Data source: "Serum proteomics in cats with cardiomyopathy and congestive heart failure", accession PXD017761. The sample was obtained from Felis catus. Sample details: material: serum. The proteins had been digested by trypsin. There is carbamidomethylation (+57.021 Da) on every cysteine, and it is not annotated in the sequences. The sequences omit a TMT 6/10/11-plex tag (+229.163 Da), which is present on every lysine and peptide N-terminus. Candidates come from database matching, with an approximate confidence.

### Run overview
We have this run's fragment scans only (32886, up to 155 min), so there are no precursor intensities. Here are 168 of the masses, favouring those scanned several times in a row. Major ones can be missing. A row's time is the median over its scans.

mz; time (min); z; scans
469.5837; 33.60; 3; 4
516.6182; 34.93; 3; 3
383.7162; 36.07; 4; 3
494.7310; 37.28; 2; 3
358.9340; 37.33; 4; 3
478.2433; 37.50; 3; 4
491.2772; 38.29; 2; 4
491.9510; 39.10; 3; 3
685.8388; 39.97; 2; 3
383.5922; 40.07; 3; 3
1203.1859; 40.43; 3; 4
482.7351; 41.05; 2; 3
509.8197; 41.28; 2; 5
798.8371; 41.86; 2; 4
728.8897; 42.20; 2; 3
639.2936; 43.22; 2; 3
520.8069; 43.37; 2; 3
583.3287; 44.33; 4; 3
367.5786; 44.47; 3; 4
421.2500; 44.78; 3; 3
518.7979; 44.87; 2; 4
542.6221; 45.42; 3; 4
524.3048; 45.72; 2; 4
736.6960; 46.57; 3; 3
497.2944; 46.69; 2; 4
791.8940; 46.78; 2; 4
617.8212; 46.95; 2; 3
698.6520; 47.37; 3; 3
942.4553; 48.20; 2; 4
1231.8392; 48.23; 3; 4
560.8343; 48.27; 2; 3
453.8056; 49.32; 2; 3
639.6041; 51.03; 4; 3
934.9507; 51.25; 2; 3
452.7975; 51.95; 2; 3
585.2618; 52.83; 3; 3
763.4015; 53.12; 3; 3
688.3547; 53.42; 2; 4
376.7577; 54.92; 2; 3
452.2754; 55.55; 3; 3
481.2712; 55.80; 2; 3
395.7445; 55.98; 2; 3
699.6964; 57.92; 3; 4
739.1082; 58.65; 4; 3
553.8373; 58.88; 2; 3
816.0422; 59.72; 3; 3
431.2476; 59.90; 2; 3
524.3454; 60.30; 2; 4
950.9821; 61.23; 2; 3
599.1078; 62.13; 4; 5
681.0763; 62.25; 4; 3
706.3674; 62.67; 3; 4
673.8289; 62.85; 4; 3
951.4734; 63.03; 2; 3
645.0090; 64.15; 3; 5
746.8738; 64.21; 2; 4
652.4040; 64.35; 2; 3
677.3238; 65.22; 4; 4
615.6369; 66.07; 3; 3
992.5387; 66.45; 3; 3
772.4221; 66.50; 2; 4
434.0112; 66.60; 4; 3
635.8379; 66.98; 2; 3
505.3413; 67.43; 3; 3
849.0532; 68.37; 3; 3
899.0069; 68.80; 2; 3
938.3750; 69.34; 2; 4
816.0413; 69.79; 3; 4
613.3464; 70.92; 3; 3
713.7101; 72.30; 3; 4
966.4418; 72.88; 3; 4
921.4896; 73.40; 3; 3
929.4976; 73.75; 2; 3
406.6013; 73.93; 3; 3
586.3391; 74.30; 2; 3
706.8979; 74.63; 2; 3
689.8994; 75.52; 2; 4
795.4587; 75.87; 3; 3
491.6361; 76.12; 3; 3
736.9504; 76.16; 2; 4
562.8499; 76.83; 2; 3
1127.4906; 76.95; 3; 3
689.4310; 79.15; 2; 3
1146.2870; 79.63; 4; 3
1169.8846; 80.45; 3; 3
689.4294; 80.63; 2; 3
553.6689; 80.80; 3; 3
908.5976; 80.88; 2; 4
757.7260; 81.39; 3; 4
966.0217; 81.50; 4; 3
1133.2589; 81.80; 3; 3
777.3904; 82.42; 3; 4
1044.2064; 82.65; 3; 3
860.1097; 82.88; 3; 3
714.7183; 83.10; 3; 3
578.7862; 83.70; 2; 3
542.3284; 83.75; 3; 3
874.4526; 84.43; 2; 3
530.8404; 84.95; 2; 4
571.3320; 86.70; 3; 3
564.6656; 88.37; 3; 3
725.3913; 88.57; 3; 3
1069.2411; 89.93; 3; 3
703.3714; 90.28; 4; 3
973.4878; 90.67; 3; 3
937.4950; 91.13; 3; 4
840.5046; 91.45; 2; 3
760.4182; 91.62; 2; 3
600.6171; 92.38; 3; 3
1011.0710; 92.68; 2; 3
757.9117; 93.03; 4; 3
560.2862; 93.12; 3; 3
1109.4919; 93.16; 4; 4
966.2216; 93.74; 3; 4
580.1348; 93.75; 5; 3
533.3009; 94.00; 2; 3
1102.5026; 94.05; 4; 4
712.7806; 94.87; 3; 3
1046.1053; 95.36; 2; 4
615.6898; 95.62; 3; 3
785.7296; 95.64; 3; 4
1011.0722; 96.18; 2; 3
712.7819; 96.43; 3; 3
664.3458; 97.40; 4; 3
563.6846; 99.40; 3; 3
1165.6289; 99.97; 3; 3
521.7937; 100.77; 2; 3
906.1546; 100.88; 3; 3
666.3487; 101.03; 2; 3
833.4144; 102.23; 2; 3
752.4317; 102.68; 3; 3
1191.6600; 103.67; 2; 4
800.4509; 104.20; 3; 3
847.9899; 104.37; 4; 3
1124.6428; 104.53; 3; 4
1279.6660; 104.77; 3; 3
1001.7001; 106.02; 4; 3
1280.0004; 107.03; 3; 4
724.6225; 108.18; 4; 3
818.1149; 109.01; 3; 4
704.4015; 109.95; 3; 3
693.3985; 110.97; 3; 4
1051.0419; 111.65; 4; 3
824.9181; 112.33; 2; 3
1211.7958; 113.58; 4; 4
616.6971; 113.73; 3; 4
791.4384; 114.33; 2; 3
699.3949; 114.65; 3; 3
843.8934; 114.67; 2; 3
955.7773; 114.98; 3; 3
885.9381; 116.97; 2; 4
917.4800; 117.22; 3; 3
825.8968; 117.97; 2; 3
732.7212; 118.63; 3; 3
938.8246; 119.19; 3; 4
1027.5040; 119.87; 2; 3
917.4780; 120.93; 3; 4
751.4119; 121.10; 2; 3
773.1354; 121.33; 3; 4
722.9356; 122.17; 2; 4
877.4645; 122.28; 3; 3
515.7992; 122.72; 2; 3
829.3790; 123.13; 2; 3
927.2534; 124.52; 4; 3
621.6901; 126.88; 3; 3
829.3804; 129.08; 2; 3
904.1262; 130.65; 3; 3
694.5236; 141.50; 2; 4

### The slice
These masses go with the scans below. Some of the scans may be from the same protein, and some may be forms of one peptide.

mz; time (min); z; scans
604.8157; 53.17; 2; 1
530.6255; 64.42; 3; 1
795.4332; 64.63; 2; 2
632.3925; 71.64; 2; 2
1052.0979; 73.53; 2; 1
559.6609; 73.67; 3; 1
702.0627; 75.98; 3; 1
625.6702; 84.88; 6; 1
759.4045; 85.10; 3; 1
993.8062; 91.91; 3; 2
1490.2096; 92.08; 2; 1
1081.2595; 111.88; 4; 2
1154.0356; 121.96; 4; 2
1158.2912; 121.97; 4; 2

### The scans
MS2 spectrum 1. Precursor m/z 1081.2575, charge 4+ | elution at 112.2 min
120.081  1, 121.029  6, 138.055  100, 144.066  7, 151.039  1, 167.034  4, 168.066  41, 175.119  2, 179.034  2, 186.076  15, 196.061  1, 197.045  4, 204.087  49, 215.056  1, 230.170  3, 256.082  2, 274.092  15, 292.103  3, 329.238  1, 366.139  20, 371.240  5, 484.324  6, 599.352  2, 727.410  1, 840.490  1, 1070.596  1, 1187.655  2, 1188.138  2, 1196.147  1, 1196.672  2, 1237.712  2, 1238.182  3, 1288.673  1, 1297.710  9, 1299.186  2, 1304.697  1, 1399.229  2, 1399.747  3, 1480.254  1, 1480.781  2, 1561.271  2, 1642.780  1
Peptide: VTNETLSLSFMVLQDIPVR carrying about 1931 Da of N-glycan of unsettled composition
Match confidence: probable
Not ruled out: nothing close
Protein: Alpha-2-macroglobulin (A2M, A0ABI7YCN6)
Peak labels:
120.08 imm. F
138.06 oxonium HexNAc fragment
144.07 oxonium HexNAc fragment
168.07 oxonium HexNAc-2H2O
175.12 y(1)+
186.08 oxonium HexNAc-H2O
204.09 oxonium HexNAc
230.17 whole tag
329.24 b(1)+
366.14 oxonium HexHexNAc
371.24 y(3)+
484.32 y(4)+
599.35 y(5)+
727.41 y(6)+
840.49 y(7)+
1070.60 y(9)+
1297.71 Y1++
1304.70 y(11)+
1399.23 Y2++
1480.25 Y3++

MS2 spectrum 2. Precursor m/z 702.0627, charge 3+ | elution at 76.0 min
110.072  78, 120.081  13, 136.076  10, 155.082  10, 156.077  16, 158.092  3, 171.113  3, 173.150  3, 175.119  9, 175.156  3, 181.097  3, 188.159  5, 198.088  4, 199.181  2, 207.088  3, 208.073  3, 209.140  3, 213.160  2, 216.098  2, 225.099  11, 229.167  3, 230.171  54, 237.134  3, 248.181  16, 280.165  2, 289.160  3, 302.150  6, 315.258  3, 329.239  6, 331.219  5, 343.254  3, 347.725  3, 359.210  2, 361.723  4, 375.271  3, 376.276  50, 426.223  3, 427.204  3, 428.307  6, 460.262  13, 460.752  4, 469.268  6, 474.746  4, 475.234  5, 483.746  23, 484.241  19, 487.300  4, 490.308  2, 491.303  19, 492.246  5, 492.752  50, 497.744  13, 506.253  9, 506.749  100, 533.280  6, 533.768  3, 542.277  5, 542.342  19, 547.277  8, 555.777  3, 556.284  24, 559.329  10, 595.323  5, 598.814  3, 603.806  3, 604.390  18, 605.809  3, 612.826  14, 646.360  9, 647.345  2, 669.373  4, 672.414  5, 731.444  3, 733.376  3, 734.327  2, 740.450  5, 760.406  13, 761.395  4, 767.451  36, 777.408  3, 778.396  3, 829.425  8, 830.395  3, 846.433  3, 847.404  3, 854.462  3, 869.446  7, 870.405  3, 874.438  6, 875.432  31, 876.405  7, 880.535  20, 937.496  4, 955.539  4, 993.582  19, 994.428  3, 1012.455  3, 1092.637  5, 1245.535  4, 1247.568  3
Peptide: TEVSNN[Deamidated]HVLIYLDK
Match confidence: possible
Not ruled out: TEVSN[Deamidated]NHVLIYLDK [unlikely]
These differ only in where the modification sits.
Protein: Alpha-2-macroglobulin (A2M, A0ABI7YCN6)
Peak labels (best match):
110.07 imm. H
136.08 imm. Y
209.14 internal-HV-CO
213.16 internal-VL
230.17 whole tag
237.13 internal-HV
331.22 b(1)+
376.28 y(1)+
460.26 b(2)+
491.30 y(2)+
497.74 b(7)-H2O++
506.75 b(7)++
547.28 b(8)-H2O++
556.28 b(8)++
559.33 b(3)+
604.39 y(3)+
612.83 b(9)++
646.36 b(4)+
669.37 b(10)++
760.41 b(5)+
767.45 y(4)+
875.43 b(6)+
880.54 y(5)+

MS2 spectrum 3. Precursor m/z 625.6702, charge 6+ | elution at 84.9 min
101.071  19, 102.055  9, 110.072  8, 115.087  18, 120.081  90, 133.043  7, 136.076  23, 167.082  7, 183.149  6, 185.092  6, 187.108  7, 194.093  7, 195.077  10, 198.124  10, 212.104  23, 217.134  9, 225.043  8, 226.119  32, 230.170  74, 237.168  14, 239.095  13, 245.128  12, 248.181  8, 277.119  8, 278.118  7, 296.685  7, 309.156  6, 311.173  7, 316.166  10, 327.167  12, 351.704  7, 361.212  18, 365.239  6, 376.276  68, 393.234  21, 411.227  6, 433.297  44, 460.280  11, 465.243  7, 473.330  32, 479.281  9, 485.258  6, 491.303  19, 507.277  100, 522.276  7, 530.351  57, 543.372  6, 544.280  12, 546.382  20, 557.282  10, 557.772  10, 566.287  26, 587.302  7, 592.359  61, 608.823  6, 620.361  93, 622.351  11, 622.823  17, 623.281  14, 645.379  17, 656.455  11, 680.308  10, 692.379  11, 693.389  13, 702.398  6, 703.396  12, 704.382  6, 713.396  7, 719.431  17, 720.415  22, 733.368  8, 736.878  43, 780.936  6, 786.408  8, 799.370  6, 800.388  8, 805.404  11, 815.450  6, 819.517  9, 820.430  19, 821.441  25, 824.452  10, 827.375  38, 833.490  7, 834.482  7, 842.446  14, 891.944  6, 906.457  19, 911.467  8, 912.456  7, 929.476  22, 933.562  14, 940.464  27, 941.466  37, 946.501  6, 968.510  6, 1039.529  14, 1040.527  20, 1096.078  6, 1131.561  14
Peptide: YNIVPEKEESPFALDVQTVPQTCDGPK
Match confidence: confident
Not ruled out: nothing close
Protein: Alpha-2-macroglobulin (A2M, A0ABI7YCN6)
Peak labels:
101.07 imm. Q
102.06 imm. E
120.08 imm. F
133.04 imm. C(cam)
136.08 imm. Y
167.08 internal-SP-H2O
185.09 internal-SP
198.12 internal-PQ-CO
217.13 internal-PF-CO
226.12 internal-PQ
230.17 whole tag
237.17 y(2)++
245.13 internal-PF
309.16 internal-PQT-H2O
316.17 internal-PFA
327.17 internal-PQT
365.24 a(1)+
376.28 y(1)+
393.23 b(1)+
473.33 y(2)+
479.28 a(2)+
507.28 b(2)+
530.35 y(3)+
544.28 internal-PFALD
557.28 y(8)-H2O++
557.77 y(8)-NH3++
566.29 y(8)++
592.36 a(3)+
620.36 b(3)+
622.82 prec-NH3^6
645.38 y(4)+
702.40 b(4)-NH3+
719.43 b(4)+
780.94 b(9)++
805.40 y(5)+
815.45 b(10)-H2O++
824.45 b(10)++
842.45 internal-PEKEE
906.46 y(6)+
929.48 y(15)++
946.50 b(12)++
1096.08 b(15)++
1131.56 y(8)+

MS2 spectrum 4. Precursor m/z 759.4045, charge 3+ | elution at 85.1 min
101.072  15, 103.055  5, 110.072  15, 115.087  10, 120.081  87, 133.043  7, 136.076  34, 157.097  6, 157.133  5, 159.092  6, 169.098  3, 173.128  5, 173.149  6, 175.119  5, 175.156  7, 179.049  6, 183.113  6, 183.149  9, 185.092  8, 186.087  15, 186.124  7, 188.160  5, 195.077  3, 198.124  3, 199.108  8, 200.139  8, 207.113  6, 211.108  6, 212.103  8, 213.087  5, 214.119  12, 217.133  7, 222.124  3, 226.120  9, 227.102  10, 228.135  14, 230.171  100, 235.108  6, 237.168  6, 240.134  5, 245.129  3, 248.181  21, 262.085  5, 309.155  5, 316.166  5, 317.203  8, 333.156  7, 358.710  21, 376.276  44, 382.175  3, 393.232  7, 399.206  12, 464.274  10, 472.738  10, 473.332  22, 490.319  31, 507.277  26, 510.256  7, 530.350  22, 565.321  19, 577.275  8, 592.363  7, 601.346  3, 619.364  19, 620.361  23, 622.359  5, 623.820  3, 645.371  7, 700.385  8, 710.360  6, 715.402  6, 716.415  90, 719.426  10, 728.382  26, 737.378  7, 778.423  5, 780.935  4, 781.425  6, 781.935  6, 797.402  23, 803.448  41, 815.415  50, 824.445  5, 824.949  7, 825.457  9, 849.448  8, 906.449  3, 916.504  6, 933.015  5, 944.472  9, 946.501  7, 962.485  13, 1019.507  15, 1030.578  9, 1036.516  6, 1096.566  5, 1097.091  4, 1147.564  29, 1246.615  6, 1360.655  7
Peptide: SFTYSFGQVNLSPENK
Match confidence: likely
Not ruled out: nothing close
Peak labels:
101.07 imm. Q
120.08 imm. F
136.08 imm. Y
157.10 internal-SP-CO
185.09 internal-SP
186.09 internal-GQ
186.12 internal-VN-CO
199.11 internal-PE-CO
200.14 internal-QV-CO
207.11 internal-SF-CO
214.12 internal-VN
227.10 internal-PE
228.14 internal-QV
230.17 whole tag
235.11 internal-SF
317.20 b(1)+
333.16 internal-FGQ
358.71 y(4)++
376.28 y(1)+
464.27 b(2)+
490.32 y(2)+
507.28 y(7)-NH3++
565.32 b(3)+
601.35 y(3)-H2O+
619.36 y(3)+
700.39 a(4)+
716.42 y(4)+
728.38 b(4)+
797.40 b(5)-H2O+
803.45 y(5)+
815.42 b(5)+
944.47 b(6)-H2O+
962.49 b(6)+
1019.51 b(7)+
1030.58 y(7)+
1147.56 b(8)+

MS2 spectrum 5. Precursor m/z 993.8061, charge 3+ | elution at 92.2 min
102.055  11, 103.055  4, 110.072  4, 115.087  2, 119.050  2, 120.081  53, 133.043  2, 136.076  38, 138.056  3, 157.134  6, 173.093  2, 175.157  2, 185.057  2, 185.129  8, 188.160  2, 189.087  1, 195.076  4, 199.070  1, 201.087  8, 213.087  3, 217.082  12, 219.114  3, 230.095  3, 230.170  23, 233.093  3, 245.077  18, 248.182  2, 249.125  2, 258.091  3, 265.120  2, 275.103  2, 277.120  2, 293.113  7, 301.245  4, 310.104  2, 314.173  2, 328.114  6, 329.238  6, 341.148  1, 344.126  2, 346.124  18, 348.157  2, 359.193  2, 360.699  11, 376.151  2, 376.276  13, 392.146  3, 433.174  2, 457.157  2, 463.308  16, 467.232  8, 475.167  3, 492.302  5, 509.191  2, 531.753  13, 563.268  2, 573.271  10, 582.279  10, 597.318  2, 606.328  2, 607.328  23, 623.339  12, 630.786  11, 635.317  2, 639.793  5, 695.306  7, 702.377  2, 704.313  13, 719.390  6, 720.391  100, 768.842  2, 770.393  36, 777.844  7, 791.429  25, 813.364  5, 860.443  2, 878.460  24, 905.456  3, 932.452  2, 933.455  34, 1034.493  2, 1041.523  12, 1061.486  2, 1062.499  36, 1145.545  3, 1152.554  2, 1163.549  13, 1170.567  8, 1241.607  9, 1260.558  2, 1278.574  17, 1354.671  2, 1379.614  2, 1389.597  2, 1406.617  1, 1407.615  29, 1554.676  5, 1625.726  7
Peptide: VYDYYETDEFAIAEYSAPCSK
Match confidence: confident
Not ruled out: nothing close
Protein: Alpha-2-macroglobulin (A2M, A0ABI7YCN6)
Peak labels:
102.06 imm. E
120.08 imm. F
133.04 imm. C(cam)
136.08 imm. Y
157.13 internal-AI-CO
173.09 internal-AE-CO
185.13 internal-AI
189.09 internal-TD-CO
199.07 internal-TD-H2O
201.09 internal-AE
217.08 internal-TD
219.11 internal-FA
230.10 internal-PC-CO
230.17 whole tag
245.08 internal-DE
249.13 internal-EF-CO
258.09 internal-PC
265.12 internal-YE-CO
275.10 internal-YE-H2O
277.12 internal-EF
293.11 internal-YE
301.25 a(1)+
314.17 internal-IAE
328.11 internal-ETD-H2O
329.24 b(1)+
346.12 internal-ETD
348.16 internal-EFA
360.70 y(4)++
376.28 y(1)+
392.15 internal-DEF
463.31 y(2)+
475.17 internal-ETDE
492.30 b(2)+
509.19 internal-YETD
607.33 b(3)+
623.34 y(3)+
702.38 y(4)-H2O+
720.39 y(4)+
770.39 b(4)+
791.43 y(5)+
860.44 y(6)-H2O+
878.46 y(6)+
905.46 a(5)+
933.46 b(5)+
1041.52 y(7)+
1062.50 b(6)+
1145.55 b(7)-H2O+
1152.55 y(8)-H2O+
1163.55 b(7)+
1170.57 y(8)+
1241.61 y(9)+
1260.56 b(8)-H2O+
1278.57 b(8)+
1379.61 a(9)+
1389.60 b(9)-H2O+
1407.62 b(9)+
1554.68 b(10)+
1625.73 b(11)+

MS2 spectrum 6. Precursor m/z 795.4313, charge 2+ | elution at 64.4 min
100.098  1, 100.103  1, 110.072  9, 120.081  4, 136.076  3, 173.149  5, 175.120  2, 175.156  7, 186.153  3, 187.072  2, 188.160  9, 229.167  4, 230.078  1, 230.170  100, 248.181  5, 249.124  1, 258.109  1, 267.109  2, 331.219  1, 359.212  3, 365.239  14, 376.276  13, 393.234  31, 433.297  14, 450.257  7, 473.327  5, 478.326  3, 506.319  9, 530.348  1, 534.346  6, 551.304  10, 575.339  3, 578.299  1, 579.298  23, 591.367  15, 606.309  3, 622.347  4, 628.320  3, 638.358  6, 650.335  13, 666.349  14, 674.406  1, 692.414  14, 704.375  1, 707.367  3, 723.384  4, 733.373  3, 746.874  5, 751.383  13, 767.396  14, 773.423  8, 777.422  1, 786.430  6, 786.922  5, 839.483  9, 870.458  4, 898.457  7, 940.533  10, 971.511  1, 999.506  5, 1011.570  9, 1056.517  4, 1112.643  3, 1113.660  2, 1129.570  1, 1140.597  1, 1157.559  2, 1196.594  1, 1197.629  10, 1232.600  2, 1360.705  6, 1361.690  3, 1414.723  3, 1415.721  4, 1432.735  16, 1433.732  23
Peptide: YGEATFTGTGK
Match confidence: confident
Not ruled out: nothing close
Protein: Alpha-2-macroglobulin (A2M, A0ABI7YCN6)
Peak labels:
120.08 imm. F
136.08 imm. Y
187.07 internal-GE
230.17 whole tag
249.12 internal-TF
258.11 internal-GEA
365.24 a(1)+
376.28 y(1)+
393.23 b(1)+
433.30 y(2)+
450.26 b(2)+
534.35 y(3)+
551.30 a(3)+
579.30 b(3)+
591.37 y(4)+
650.34 b(4)+
674.41 y(5)-H2O+
692.41 y(5)+
723.38 a(5)+
733.37 b(5)-H2O+
751.38 b(5)+
786.43 prec-H2O++
786.92 prec-NH3++
839.48 y(6)+
870.46 a(6)+
898.46 b(6)+
940.53 y(7)+
999.51 b(7)+
1011.57 y(8)+
1056.52 b(8)+
1129.57 a(9)+
1157.56 b(9)+
1197.63 y(10)+

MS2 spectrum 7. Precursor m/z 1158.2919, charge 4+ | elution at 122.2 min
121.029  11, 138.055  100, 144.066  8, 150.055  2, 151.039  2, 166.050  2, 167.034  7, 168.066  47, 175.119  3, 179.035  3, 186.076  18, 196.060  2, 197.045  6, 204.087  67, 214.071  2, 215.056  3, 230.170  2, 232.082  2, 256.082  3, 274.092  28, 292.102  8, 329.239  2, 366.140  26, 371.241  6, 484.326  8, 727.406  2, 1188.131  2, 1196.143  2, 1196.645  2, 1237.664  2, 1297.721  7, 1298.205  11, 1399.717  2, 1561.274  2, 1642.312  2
Peptide: none found

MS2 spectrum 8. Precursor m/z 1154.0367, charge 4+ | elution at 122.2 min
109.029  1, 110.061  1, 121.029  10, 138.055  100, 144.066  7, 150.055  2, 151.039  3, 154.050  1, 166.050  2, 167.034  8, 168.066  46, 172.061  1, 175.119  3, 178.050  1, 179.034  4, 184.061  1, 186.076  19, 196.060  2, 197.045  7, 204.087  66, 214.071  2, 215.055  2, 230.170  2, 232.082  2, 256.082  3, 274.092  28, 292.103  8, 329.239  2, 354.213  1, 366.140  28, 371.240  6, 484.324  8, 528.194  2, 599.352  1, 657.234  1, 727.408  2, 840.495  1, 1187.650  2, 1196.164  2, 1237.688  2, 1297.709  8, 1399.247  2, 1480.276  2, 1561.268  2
Peptide: VTNETLSLSFMVLQDIPVR plus an N-glycan near 2222 Da; its composition is open
Match confidence: probable
Not ruled out: nothing close
Protein: Alpha-2-macroglobulin (A2M, A0ABI7YCN6)
Peak labels:
138.06 oxonium HexNAc fragment
144.07 oxonium HexNAc fragment
168.07 oxonium HexNAc-2H2O
175.12 y(1)+
186.08 oxonium HexNAc-H2O
204.09 oxonium HexNAc
230.17 whole tag
274.09 oxonium NeuAc-H2O
292.10 oxonium NeuAc
329.24 b(1)+
354.21 y(3)-NH3+
366.14 oxonium HexHexNAc
371.24 y(3)+
484.32 y(4)+
528.19 oxonium Hex2HexNAc
599.35 y(5)+
657.23 oxonium HexHexNAcNeuAc
727.41 y(6)+
840.50 y(7)+
1196.16 Y0++
1297.71 Y1++
1399.25 Y2++
1480.28 Y3++

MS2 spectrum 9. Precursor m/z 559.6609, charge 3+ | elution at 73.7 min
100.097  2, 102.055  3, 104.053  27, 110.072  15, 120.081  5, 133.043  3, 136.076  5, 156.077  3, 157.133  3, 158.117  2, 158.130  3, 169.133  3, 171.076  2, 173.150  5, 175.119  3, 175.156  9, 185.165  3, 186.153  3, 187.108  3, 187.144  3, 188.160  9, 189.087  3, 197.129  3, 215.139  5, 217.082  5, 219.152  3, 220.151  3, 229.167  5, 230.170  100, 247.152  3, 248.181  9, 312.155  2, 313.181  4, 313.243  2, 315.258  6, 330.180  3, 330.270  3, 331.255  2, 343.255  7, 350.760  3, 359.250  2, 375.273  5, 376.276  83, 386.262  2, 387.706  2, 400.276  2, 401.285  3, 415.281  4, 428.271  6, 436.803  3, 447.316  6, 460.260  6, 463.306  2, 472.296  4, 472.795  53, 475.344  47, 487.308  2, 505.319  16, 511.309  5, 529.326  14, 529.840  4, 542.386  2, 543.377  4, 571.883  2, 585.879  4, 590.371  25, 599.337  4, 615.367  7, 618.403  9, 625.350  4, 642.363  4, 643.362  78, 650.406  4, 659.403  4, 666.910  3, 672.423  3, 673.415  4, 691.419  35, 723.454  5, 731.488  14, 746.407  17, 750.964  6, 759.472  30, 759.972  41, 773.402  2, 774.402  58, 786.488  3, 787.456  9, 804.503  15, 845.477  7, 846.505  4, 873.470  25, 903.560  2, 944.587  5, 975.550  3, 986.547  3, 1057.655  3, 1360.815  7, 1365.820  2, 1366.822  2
Peptide: PTTNMVITDVK
Match confidence: confident
Not ruled out: nothing close
Protein: Alpha-2-macroglobulin (A2M, A0ABI7YCN6)
Peak labels:
104.05 imm. M
187.14 internal-IT-CO
189.09 internal-TD-CO
197.13 internal-IT-H2O
215.14 internal-IT
217.08 internal-TD
230.17 whole tag
359.25 y(1)-NH3+
376.28 y(1)+
400.28 a(2)+
428.27 b(2)+
475.34 y(2)+
511.31 b(3)-H2O+
590.37 y(3)+
615.37 a(4)+
625.35 y(9)++
643.36 b(4)+
691.42 y(4)+
746.41 a(5)+
774.40 b(5)+
786.49 y(5)-H2O+
804.50 y(5)+
845.48 a(6)+
873.47 b(6)+
986.55 b(7)+

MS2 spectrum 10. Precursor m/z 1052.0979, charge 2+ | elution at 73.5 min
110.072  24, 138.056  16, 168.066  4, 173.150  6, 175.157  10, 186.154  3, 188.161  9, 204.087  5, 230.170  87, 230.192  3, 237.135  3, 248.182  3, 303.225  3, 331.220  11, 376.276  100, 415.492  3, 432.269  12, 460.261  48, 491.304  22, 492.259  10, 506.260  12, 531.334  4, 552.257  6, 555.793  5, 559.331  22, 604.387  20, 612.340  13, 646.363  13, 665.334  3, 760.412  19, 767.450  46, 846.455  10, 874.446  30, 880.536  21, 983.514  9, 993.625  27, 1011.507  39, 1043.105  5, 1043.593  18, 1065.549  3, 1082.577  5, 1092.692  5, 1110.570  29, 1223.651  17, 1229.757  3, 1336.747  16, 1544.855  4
Peptide: TEVSNNHVLIYLDK
Match confidence: confident
Not ruled out: nothing close
Protein: Alpha-2-macroglobulin (A2M, A0ABI7YCN6)
Peak labels:
110.07 imm. H
230.17 whole tag
237.14 internal-HV
303.23 a(1)+
331.22 b(1)+
376.28 y(1)+
432.27 a(2)+
460.26 b(2)+
491.30 y(2)+
506.26 b(7)++
531.33 a(3)+
555.79 b(8)++
559.33 b(3)+
604.39 y(3)+
612.34 b(9)++
646.36 b(4)+
760.41 b(5)+
767.45 y(4)+
846.46 a(6)+
874.45 b(6)+
880.54 y(5)+
983.51 a(7)+
993.63 y(6)+
1011.51 b(7)+
1043.11 prec-H2O++
1043.59 prec-NH3++
1082.58 a(8)+
1092.69 y(7)+
1110.57 b(8)+
1223.65 b(9)+
1229.76 y(8)+
1336.75 b(10)+
1544.86 y(11)+

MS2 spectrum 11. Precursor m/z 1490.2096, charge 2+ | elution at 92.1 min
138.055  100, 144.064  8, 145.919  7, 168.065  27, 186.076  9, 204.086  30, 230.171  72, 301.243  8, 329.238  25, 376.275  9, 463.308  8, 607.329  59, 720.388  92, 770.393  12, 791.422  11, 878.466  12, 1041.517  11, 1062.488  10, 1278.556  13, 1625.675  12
Same neutral mass as scan 5, in a different charge state and at about the same time. The peaks in common include scan 5's b(6)+, b(8)+, y(1)+, y(2)+, y(4)+, y(5)+, y(6)+ and y(7)+.
Peptide: VYDYYETDEFAIAEYSAPCSK
Match confidence: confident
Not ruled out: nothing close
Protein: Alpha-2-macroglobulin (A2M, A0ABI7YCN6)
Peak labels:
230.17 whole tag
301.24 a(1)+
329.24 b(1)+
376.28 y(1)+
463.31 y(2)+
607.33 b(3)+
720.39 y(4)+
770.39 b(4)+
791.42 y(5)+
878.47 y(6)+
1041.52 y(7)+
1062.49 b(6)+
1278.56 b(8)+

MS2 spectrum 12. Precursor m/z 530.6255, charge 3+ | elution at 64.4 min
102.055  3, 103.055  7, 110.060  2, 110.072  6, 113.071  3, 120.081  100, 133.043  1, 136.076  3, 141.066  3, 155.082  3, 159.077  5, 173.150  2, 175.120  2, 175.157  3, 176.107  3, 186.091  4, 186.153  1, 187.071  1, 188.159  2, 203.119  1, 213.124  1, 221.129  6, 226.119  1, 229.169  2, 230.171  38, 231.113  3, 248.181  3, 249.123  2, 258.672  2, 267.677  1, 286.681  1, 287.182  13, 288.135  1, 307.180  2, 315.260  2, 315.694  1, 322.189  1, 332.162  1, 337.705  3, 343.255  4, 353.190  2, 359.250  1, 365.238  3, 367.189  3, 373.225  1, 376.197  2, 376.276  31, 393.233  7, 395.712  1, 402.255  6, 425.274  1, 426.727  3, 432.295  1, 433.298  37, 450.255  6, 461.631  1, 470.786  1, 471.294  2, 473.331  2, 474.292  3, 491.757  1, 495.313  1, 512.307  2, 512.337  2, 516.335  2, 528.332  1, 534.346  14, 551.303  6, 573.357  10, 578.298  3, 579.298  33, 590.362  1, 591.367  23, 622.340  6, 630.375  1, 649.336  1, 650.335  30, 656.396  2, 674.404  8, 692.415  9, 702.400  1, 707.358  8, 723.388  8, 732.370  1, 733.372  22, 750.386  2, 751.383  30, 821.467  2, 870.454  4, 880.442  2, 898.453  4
The same neutral mass as scan 6, at another charge and at about the same time. Shared peaks include that scan's b(4)+, b(5)+, b(6)+, y(1)+, y(2)+, y(3)+, y(4)+ and y(5)+.
Peptide: YGEATFTGTGK
Match confidence: confident
Not ruled out: nothing close
Protein: Alpha-2-macroglobulin (A2M, A0ABI7YCN6)
Peak labels:
102.06 imm. E
120.08 imm. F
136.08 imm. Y
141.07 internal-TG-H2O
159.08 internal-TG
187.07 internal-GE
221.13 internal-TF-CO
230.17 whole tag
231.11 internal-TF-H2O
249.12 internal-TF
258.67 y(3)-H2O++
267.68 y(3)++
287.18 y(4)-H2O++
337.71 y(5)-H2O++
359.25 y(1)-NH3+
365.24 a(1)+
376.28 y(1)+
393.23 b(1)+
433.30 y(2)+
450.26 b(2)+
516.34 y(3)-H2O+
534.35 y(3)+
551.30 a(3)+
573.36 y(4)-H2O+
579.30 b(3)+
591.37 y(4)+
622.34 a(4)+
650.34 b(4)+
674.40 y(5)-H2O+
692.42 y(5)+
723.39 a(5)+
733.37 b(5)-H2O+
751.38 b(5)+
821.47 y(6)-H2O+
870.45 a(6)+
880.44 b(6)-H2O+
898.45 b(6)+

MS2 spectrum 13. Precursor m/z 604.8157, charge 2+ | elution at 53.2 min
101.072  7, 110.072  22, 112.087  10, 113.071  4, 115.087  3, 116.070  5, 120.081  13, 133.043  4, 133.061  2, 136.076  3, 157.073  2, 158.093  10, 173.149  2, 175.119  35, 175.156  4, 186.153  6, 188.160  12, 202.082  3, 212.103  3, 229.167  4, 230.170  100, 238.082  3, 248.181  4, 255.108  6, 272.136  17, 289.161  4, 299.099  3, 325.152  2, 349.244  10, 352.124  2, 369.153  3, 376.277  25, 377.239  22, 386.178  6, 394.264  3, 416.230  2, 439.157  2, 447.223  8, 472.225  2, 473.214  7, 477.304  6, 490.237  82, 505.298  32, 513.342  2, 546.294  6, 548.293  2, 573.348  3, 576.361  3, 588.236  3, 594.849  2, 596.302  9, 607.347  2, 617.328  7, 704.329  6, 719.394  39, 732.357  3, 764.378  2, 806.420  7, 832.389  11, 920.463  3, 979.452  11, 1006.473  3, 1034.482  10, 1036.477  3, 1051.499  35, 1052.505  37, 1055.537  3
Peptide: FQVDSNNR
Match confidence: confident
Not ruled out: nothing close
Protein: Alpha-2-macroglobulin (A2M, A0ABI7YCN6)
Peak labels:
101.07 imm. Q
112.09 imm. R-NH3
120.08 imm. F
158.09 y(1)-NH3+
175.12 y(1)+
202.08 internal-SN
230.17 whole tag
272.14 y(2)-NH3+
289.16 y(2)+
349.24 a(1)+
377.24 b(1)+
386.18 y(3)-NH3+
472.23 y(4)-H2O+
473.21 y(4)-NH3+
477.30 a(2)+
490.24 y(4)+
505.30 b(2)+
588.24 y(5)-NH3+
596.30 prec-NH3++
704.33 y(6)+
719.39 b(4)+
806.42 b(5)+
832.39 y(7)+
920.46 b(6)+

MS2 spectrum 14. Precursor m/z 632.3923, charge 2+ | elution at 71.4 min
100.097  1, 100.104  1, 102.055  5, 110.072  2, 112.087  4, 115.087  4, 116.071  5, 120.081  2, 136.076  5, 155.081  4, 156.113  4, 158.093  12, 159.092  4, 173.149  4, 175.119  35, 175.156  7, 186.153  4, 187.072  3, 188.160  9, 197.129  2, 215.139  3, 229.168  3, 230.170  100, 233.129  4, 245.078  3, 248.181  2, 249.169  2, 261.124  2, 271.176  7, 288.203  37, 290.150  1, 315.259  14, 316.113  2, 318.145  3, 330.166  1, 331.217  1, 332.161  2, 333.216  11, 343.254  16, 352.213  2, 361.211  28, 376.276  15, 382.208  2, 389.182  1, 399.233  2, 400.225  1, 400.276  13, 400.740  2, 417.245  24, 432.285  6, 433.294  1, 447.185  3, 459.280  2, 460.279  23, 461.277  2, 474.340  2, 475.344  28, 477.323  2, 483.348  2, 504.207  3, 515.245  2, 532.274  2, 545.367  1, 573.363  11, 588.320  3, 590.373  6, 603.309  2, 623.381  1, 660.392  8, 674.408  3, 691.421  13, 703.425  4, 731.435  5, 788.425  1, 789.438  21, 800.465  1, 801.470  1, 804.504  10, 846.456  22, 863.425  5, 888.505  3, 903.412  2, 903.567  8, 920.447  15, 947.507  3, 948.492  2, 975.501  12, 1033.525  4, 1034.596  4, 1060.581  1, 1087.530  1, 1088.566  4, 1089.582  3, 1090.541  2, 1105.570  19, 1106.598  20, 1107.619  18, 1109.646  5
Against scan 9, the neutral mass is about 413.19 Da lighter. Recurring here: that scan's y(1)+, y(2)+, y(3)+, y(4)+ and y(5)+. Shifted by that mass: that scan's b(5)+ to 361.21 (b(1)+ here), b(6)+ to 460.28 (b(2)+ here), b(7)+ to 573.36 (b(3)+ here).
Peptide: MVITDVK
Match confidence: confident
Not ruled out: nothing close
Protein: Alpha-2-macroglobulin (A2M, A0ABI7YCN6)
Peak labels:
230.17 whole tag
330.17 internal-ITD
333.22 a(1)+
361.21 b(1)+
376.28 y(1)+
432.29 a(2)+
460.28 b(2)+
475.34 y(2)+
545.37 a(3)+
573.36 b(3)+
590.37 y(3)+
623.38 prec-H2O++
674.41 b(4)+
691.42 y(4)+
789.44 b(5)+
804.50 y(5)+
888.51 b(6)+
903.57 y(6)+

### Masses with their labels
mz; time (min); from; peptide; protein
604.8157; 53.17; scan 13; FQVDSNNR; A2M
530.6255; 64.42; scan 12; YGEATFTGTGK; A2M
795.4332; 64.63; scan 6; YGEATFTGTGK; A2M
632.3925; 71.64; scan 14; MVITDVK; A2M
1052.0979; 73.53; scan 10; TEVSNNHVLIYLDK; A2M
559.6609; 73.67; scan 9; PTTNMVITDVK; A2M
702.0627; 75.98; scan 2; TEVSNN[Deamidated]HVLIYLDK (site uncertain); A2M
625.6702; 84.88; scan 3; YNIVPEKEESPFALDVQTVPQTCDGPK; A2M
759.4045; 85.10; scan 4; SFTYSFGQVNLSPENK (uncertain); -
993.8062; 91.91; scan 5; VYDYYETDEFAIAEYSAPCSK; A2M
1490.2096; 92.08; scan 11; VYDYYETDEFAIAEYSAPCSK; A2M
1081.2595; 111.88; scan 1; VTNETLSLSFMVLQDIPVR carrying about 1931 Da of N-glycan of unsettled composition; A2M
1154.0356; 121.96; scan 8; VTNETLSLSFMVLQDIPVR plus an N-glycan near 2222 Da; its composition is open; A2M
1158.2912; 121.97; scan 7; unlabelled; -

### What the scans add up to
- Scans 1, 2, 3, 5, 6, 8, 9, 10, 11, 12, 13 and 14: 8 peptides of Alpha-2-macroglobulin (A2M, A0ABI7YCN6). These scans cover residues 1254-1264, 1280-1287, 1320-1346, 1364-1374, 1398-1430 and 1439-1459 of its 1464 residues.